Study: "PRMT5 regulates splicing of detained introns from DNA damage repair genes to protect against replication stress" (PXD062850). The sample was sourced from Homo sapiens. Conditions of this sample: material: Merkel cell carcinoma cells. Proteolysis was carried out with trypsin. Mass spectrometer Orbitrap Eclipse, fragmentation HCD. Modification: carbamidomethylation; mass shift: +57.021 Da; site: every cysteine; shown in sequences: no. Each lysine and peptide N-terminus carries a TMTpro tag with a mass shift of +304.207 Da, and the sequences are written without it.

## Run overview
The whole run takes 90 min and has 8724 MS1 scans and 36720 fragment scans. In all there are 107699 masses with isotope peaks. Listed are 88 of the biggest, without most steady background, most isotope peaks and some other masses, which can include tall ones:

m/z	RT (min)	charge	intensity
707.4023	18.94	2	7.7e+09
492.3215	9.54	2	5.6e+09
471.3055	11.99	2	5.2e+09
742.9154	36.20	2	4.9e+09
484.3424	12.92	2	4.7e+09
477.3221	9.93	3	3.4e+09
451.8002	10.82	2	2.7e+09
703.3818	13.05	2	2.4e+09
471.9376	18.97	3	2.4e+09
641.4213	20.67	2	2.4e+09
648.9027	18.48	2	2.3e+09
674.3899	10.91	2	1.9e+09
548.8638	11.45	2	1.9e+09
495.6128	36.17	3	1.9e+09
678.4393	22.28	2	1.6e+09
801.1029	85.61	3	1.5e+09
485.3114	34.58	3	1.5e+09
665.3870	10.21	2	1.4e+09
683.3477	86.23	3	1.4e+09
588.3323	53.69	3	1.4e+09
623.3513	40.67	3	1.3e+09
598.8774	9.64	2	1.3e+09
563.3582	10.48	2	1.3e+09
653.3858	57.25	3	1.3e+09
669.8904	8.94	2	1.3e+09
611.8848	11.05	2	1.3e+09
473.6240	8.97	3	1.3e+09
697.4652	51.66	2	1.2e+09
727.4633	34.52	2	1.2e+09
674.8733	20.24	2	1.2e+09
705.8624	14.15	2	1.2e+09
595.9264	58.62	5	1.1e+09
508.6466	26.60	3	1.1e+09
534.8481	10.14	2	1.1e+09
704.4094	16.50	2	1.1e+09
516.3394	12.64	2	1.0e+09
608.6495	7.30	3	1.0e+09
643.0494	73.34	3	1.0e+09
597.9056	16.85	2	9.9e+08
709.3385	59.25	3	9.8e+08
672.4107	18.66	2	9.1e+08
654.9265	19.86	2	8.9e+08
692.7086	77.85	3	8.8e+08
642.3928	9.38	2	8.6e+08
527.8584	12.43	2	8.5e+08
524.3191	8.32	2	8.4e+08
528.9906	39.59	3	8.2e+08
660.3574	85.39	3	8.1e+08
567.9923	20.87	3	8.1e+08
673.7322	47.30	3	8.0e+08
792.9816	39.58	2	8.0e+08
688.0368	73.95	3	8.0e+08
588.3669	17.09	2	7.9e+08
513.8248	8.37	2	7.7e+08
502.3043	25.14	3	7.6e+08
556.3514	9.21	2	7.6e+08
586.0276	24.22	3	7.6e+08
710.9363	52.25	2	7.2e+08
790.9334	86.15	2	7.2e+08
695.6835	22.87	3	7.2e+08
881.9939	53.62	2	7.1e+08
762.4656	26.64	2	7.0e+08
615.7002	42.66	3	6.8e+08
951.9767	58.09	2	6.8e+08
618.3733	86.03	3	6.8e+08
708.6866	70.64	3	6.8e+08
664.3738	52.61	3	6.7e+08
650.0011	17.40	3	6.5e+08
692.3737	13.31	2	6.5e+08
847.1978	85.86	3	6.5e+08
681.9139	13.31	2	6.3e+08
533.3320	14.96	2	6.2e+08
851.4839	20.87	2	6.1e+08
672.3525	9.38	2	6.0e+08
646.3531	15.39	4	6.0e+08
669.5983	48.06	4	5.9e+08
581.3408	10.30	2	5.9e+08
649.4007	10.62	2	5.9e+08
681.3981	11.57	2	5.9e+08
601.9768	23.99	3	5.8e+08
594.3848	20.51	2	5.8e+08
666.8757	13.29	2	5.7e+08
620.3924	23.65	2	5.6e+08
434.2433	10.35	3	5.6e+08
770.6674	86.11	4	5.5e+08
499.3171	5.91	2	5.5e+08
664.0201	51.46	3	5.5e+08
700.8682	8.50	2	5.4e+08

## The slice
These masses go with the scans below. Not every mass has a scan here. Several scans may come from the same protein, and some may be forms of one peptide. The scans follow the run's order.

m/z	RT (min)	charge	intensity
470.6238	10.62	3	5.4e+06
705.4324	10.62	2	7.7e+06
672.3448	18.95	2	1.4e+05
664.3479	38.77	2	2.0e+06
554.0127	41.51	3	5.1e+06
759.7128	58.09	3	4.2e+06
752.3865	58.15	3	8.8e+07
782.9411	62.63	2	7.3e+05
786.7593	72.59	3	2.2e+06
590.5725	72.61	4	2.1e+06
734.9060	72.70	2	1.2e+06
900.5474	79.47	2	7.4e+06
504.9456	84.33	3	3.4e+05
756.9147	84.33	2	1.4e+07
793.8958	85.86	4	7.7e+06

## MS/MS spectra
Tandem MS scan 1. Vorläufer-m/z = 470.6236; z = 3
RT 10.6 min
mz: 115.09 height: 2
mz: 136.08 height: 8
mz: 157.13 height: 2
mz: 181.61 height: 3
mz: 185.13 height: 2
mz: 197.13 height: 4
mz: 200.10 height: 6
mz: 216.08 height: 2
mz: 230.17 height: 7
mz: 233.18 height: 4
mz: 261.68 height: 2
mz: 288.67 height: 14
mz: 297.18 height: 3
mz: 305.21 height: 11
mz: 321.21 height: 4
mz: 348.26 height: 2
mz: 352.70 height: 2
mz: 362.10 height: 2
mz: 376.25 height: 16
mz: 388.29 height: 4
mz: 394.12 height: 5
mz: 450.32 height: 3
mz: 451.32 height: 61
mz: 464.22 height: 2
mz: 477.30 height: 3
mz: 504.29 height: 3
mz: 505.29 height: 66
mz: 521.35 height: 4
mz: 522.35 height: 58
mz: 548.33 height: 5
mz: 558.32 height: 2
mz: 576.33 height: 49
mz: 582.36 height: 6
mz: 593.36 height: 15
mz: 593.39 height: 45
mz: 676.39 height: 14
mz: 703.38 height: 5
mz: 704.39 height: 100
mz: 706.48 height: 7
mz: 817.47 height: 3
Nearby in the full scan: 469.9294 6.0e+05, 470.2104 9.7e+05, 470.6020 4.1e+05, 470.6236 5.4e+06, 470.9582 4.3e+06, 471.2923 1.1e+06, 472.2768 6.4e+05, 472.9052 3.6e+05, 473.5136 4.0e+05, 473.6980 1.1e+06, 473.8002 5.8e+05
Assigned peaks: 451.32 -> y1, 522.35 -> y2, 261.68 -> y2++, 593.39 -> y3, 706.48 -> y4, 376.25 -> b1, 505.29 -> b2, 576.33 -> b3, 704.39 -> b4, 817.47 -> b5, 558.32 -> b3-H2O, 348.26 -> a1, 477.30 -> a2, 548.33 -> a3, 676.39 -> a4, 157.13 -> int(IA-CO), 185.13 -> int(IA), 200.10 -> int(AQ), 305.21 -> tag ion
Peptide call: AEAQIAAK [99%]

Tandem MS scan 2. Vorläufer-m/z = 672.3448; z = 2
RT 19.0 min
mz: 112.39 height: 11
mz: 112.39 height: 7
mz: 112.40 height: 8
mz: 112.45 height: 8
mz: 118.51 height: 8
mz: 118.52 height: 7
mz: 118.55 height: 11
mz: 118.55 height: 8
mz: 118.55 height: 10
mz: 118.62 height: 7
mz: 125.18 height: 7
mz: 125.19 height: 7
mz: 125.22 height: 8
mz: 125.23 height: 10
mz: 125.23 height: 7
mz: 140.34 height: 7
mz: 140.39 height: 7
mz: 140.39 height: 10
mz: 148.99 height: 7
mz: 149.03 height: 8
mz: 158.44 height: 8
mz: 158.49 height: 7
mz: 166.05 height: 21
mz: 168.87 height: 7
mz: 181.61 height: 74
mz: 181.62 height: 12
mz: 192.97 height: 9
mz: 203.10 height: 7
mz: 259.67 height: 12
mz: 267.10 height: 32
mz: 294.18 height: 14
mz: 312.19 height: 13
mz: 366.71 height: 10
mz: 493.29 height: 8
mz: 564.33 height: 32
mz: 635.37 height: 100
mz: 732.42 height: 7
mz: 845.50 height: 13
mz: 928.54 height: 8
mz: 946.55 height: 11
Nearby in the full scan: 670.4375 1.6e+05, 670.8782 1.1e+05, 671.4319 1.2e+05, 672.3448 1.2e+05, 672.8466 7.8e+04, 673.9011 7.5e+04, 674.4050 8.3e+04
Assigned peaks: 166.05 -> y1, 267.10 -> y2, 493.29 -> b2, 564.33 -> b3, 635.37 -> b4, 732.42 -> b5, 845.50 -> b6, 946.55 -> b7, 203.10 -> y2-CH4SO, 928.54 -> b7-H2O, 294.18 -> int(PLT-H2O), 312.19 -> int(PLT)
Peptide call: STAAPLTMTM[Oxidation] [99%]

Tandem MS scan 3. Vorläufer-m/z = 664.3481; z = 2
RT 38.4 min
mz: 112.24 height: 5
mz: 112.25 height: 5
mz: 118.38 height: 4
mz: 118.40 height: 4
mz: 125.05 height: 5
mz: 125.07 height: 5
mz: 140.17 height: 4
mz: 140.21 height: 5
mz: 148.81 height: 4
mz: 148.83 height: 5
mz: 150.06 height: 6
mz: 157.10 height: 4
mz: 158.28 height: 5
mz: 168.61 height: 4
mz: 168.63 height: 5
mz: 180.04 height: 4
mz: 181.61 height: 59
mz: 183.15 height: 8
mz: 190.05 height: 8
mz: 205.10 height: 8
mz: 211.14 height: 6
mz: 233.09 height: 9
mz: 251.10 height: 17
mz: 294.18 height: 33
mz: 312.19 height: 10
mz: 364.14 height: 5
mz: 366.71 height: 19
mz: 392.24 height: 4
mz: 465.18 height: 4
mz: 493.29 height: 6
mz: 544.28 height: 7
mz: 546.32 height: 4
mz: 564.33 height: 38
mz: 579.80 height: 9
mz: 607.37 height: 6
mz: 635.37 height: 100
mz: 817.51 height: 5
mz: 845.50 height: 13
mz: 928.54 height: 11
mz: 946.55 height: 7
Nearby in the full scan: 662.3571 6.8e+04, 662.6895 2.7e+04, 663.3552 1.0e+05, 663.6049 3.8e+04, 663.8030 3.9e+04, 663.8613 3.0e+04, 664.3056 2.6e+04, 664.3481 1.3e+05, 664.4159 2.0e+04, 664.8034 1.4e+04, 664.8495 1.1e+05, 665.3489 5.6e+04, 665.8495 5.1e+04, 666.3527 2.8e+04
Relative to scan 2, the neutral mass is about 15.99 Da lighter. Recurring here: that scan's b2, b3, b4, b6 and b7. Shifted by that mass: scan 2's y1 to 150.06, y2 to 251.10.
Assigned peaks: 150.06 -> y1, 251.10 -> y2, 392.24 -> b1, 493.29 -> b2, 564.33 -> b3, 635.37 -> b4, 845.50 -> b6, 946.55 -> b7, 233.09 -> y2-H2O, 364.14 -> y3-H2O, 465.18 -> y4-H2O, 546.32 -> b3-H2O, 928.54 -> b7-H2O, 607.37 -> a4, 817.51 -> a6, 183.15 -> int(PL-CO), 211.14 -> int(PL), 294.18 -> int(PLT-H2O), 312.19 -> int(PLT)
Peptide call: STAAPLTMTM [99%]

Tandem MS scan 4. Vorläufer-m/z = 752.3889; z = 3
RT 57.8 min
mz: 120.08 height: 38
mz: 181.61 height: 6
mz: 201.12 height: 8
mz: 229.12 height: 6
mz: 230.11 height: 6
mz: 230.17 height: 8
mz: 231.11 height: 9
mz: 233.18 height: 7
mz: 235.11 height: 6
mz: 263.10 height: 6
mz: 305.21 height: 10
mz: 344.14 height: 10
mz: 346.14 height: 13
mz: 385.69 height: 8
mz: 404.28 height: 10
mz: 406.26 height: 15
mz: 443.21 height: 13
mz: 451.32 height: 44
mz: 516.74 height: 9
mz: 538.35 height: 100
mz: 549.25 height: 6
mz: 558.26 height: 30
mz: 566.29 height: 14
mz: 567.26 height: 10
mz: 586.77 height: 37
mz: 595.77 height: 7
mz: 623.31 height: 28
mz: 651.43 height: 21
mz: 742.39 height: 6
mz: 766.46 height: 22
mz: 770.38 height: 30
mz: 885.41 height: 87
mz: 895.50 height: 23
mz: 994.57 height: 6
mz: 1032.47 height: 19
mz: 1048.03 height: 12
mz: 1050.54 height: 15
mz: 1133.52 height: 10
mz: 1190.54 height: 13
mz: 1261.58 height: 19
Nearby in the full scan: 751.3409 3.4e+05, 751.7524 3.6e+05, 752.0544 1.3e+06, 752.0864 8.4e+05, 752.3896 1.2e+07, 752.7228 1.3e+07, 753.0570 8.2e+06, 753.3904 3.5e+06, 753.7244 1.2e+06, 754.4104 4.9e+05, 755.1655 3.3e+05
Assigned peaks: 451.32 -> y1, 538.35 -> y2, 651.43 -> y3, 766.46 -> y4, 895.50 -> y5, 994.57 -> y6, 406.26 -> b1, 566.29 -> b2, 623.31 -> b3, 770.38 -> b4, 885.41 -> b5, 1032.47 -> b6, 1133.52 -> b7, 1190.54 -> b8, 1261.58 -> b9, 742.39 -> a4, 201.12 -> int(IS), 229.12 -> int(VE), 230.11 -> int(TGA), 235.11 -> int(FD-CO), 263.10 -> int(FD), 344.14 -> int(VED), 120.08 -> immonium F, 305.21 -> tag ion
Peptide call: TCGFDFTGAVEDISK [99%]

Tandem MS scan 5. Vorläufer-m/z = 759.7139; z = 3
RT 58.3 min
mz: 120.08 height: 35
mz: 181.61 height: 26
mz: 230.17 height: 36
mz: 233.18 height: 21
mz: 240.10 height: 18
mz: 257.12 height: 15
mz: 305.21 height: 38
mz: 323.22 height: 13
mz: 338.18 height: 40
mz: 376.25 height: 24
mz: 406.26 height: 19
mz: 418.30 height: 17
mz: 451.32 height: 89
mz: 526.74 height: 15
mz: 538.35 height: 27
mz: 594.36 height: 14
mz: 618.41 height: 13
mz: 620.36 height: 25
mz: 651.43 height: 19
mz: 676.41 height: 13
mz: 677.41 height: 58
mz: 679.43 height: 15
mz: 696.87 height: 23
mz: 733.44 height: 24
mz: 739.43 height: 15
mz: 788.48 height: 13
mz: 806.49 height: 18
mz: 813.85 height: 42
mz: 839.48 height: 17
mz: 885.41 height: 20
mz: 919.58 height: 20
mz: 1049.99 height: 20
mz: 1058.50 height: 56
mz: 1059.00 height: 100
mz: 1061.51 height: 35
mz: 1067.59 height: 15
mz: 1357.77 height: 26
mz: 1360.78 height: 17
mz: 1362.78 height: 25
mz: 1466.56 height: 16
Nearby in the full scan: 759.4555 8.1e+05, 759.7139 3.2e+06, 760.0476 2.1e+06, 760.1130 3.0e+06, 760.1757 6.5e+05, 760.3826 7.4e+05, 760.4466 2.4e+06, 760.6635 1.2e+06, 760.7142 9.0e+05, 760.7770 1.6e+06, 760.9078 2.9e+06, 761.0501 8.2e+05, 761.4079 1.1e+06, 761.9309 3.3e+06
Assigned peaks: 451.32 -> y1, 538.35 -> y2, 651.43 -> y3, 696.87 -> y10++, 406.26 -> b1, 885.41 -> b5, 120.08 -> immonium F, 305.21 -> tag ion
Peptide call: TCGFDFTGAVEDISK and a sodium ion in place of a proton (+21.982 Da), position not fixed by the fragments [40%] / something else [60%]

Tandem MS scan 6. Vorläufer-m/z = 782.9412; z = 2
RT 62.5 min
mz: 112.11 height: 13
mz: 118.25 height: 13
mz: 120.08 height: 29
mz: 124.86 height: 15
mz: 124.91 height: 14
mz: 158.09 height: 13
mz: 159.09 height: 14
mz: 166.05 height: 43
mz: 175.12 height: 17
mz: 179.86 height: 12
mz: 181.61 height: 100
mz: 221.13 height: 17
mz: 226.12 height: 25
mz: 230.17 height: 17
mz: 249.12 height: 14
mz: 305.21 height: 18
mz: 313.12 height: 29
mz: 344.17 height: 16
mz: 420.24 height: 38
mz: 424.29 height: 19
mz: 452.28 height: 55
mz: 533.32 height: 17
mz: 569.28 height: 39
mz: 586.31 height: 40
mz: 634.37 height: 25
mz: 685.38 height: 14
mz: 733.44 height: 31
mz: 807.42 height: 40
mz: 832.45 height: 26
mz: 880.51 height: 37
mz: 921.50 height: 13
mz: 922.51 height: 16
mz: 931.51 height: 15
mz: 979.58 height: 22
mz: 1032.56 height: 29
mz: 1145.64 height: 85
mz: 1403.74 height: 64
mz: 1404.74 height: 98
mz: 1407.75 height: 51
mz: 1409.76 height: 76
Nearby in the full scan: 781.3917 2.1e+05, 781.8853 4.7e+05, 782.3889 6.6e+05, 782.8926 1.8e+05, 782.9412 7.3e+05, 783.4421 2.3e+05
Assigned peaks: 175.12 -> y1, 586.31 -> y4, 685.38 -> y5, 832.45 -> y6, 931.51 -> y7, 1032.56 -> y8, 1145.64 -> y9, 420.24 -> b1, 533.32 -> b2, 634.37 -> b3, 733.44 -> b4, 880.51 -> b5, 979.58 -> b6, 158.09 -> y1-NH3, 344.17 -> y2-NH3, 569.28 -> y4-NH3, 226.12 -> int(PQ), 120.08 -> immonium F, 159.09 -> immonium W, 305.21 -> tag ion
Peptide call: DITVFVPQWR [99%]

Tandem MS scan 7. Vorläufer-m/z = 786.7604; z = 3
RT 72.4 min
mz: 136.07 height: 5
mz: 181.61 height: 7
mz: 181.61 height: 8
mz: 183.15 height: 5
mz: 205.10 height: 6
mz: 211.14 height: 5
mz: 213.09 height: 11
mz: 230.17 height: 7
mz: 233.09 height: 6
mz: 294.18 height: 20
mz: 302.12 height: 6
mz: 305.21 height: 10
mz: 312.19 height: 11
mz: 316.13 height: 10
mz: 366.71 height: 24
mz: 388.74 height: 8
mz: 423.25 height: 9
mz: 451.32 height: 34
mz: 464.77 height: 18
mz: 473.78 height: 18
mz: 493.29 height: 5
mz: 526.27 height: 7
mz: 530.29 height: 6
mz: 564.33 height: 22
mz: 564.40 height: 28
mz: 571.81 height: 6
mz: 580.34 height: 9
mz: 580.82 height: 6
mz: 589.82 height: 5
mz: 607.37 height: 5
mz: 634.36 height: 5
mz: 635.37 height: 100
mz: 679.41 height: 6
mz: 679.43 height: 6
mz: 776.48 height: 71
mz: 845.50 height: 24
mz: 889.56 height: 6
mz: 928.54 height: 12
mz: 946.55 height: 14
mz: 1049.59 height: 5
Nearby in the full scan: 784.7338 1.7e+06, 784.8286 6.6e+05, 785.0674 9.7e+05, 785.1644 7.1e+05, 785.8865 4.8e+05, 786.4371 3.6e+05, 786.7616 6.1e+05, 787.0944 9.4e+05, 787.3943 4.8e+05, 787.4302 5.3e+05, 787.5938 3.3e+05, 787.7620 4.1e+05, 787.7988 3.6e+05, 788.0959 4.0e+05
Compared with scan 3, the neutral mass is about 1030.58 Da heavier. Recurring here: that scan's b2, b3, b4, b6 and b7.
Assigned peaks: 451.32 -> y1, 564.40 -> y2, 679.43 -> y3, 776.48 -> y4, 388.74 -> y4++, 889.56 -> y5, 1049.59 -> y6, 493.29 -> b2, 564.33 -> b3, 635.37 -> b4, 845.50 -> b6, 946.55 -> b7, 928.54 -> b7-H2O, 607.37 -> a4, 183.15 -> int(PL-CO), 205.10 -> int(TM-CO), 211.14 -> int(PL), 213.09 -> int(PD), 233.09 -> int(TM), 294.18 -> int(PLT-H2O), 312.19 -> int(PLT), 305.21 -> tag ion
Peptide call: STAAPLTMTMCLPDLK [99%]

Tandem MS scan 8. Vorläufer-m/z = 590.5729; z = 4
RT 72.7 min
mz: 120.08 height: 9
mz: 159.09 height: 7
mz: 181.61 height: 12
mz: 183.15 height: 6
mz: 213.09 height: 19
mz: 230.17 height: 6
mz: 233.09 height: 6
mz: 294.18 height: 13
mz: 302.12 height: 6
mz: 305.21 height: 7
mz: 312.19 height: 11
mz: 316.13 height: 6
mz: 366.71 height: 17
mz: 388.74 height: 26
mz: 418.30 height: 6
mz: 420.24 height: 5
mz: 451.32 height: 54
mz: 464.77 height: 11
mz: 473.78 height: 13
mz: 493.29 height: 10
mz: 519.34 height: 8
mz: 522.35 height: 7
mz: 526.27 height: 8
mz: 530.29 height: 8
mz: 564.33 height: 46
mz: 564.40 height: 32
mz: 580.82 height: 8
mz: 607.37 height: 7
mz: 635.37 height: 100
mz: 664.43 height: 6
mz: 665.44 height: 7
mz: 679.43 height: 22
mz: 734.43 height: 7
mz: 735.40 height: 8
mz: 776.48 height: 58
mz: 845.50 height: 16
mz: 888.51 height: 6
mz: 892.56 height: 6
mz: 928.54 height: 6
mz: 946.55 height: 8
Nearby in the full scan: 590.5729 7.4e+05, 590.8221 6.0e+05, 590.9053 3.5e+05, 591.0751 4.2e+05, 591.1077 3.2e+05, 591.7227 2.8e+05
Assigned peaks: 451.32 -> y1, 564.40 -> y2, 679.43 -> y3, 776.48 -> y4, 388.74 -> y4++, 493.29 -> b2, 564.33 -> b3, 635.37 -> b4, 845.50 -> b6, 946.55 -> b7, 928.54 -> b7-H2O, 607.37 -> a4, 213.09 -> int(PD), 233.09 -> int(TM), 294.18 -> int(PLT-H2O), 312.19 -> int(PLT), 305.21 -> tag ion
Peptide call: STAAPLTMTMCLPDLK at M+1 [99%]

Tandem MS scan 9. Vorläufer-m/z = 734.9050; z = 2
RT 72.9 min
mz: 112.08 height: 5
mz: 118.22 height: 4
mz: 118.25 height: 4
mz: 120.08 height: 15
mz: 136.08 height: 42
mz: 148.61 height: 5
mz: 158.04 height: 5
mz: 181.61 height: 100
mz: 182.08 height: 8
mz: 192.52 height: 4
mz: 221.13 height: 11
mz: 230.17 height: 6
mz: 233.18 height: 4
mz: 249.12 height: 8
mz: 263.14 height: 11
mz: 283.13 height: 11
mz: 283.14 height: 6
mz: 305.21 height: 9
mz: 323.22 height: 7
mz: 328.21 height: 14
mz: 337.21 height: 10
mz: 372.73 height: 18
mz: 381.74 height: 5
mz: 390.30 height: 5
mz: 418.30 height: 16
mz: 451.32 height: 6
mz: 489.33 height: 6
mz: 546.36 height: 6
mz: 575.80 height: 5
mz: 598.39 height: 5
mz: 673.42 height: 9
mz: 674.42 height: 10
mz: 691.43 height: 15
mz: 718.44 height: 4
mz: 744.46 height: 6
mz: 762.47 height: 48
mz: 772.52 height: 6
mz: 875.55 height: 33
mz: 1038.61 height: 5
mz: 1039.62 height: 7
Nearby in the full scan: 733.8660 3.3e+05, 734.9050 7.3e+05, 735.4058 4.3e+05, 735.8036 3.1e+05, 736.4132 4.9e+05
Assigned peaks: none
Peptide call: no peptide assigned

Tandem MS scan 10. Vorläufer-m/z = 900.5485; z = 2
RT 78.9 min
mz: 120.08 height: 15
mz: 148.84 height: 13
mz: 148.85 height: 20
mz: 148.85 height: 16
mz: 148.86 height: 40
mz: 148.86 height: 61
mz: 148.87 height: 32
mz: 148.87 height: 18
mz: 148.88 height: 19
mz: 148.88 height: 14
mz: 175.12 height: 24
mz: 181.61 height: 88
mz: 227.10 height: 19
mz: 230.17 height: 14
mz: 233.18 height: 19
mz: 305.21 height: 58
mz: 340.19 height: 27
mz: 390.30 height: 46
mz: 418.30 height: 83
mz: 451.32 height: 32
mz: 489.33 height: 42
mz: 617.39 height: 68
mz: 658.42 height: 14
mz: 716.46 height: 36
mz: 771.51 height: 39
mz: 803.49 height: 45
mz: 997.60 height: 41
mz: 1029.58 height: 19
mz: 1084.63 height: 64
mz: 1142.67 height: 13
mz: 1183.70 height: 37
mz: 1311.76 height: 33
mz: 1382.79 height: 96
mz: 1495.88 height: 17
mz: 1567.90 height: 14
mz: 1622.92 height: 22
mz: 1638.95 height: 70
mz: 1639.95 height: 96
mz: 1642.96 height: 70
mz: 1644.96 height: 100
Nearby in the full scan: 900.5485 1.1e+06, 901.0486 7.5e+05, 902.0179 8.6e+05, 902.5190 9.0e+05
Assigned peaks: 175.12 -> y1, 658.42 -> y6, 771.51 -> y7, 997.60 -> y9, 1084.63 -> y10, 1183.70 -> y11, 1311.76 -> y12, 1382.79 -> y13, 418.30 -> b1, 489.33 -> b2, 617.39 -> b3, 716.46 -> b4, 803.49 -> b5, 1029.58 -> b7, 1142.67 -> b8, 390.30 -> a1, 227.10 -> int(PE), 340.19 -> int(PEL), 305.21 -> tag ion
Peptide call: LAQVSPELLLASVR [99%]

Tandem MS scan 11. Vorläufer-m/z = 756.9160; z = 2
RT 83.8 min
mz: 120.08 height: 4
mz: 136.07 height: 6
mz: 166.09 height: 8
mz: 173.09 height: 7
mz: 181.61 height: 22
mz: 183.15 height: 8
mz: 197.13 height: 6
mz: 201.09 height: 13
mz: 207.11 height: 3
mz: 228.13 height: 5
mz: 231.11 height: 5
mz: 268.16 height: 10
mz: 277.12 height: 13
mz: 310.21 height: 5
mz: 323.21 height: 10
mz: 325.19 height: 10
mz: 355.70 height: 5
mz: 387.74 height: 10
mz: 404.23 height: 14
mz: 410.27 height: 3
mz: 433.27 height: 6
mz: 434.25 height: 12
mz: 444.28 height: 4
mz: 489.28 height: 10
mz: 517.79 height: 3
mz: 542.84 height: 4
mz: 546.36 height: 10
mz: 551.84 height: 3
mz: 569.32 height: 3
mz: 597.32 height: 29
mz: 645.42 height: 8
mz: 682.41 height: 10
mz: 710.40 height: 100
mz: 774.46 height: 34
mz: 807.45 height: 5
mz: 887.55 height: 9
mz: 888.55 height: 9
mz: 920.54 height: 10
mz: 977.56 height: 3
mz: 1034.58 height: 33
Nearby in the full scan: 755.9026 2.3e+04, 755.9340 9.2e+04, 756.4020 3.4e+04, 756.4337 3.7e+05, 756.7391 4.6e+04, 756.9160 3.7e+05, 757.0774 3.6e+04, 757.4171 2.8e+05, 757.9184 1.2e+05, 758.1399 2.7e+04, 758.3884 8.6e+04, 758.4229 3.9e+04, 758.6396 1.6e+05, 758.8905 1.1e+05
Assigned peaks: 166.09 -> y1, 434.25 -> b1, 597.32 -> b2, 710.40 -> b3, 807.45 -> b4, 920.54 -> b5, 977.56 -> b6, 1034.58 -> b7, 277.12 -> y2-H2O, 569.32 -> a2, 682.41 -> a3, 173.09 -> int(AE-CO), 201.09 -> int(AE), 228.13 -> int(IGG), 268.16 -> int(PIG), 325.19 -> int(PIGG), 120.08 -> immonium F, 136.07 -> immonium Y
Peptide call: EYLPIGGLAEF [99%]

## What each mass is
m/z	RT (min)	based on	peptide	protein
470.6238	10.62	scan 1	AEAQIAAK	GOT2
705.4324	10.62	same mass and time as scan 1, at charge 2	AEAQIAAK	GOT2
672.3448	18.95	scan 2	STAAPLTMTM[Oxidation]	POFUT1
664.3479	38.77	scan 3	STAAPLTMTM	POFUT1
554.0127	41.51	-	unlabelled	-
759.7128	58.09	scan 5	TCGFDFTGAVEDISK with a sodium ion in place of a proton (+21.982 Da); the site is not settled (only a guess)	GOT2, if the peptide is right
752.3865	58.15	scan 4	TCGFDFTGAVEDISK	GOT2
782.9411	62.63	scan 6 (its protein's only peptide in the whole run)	DITVFVPQWR	KHNYN (rests on one peptide)
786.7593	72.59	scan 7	STAAPLTMTMCLPDLK	POFUT1
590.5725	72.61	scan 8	STAAPLTMTMCLPDLK at M+1	POFUT1
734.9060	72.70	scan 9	unlabelled	-
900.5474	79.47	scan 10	LAQVSPELLLASVR	XPOT
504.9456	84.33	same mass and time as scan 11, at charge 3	EYLPIGGLAEF	GOT2
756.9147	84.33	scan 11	EYLPIGGLAEF	GOT2
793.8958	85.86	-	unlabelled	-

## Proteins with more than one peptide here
- Scans 1, 4 and 11: 3 peptides of Aspartate aminotransferase, mitochondrial (GOT2, P00505). These scans cover residues 83-90, 95-105 and 186-200 of its 430 residues. Scan 5 may belong here too.
- Scans 2, 3, 7 and 8: 2 peptides of GDP-fucose protein O-fucosyltransferase 1 (POFUT1, Q9H488). These scans cover residues 273-288 of its 388 residues.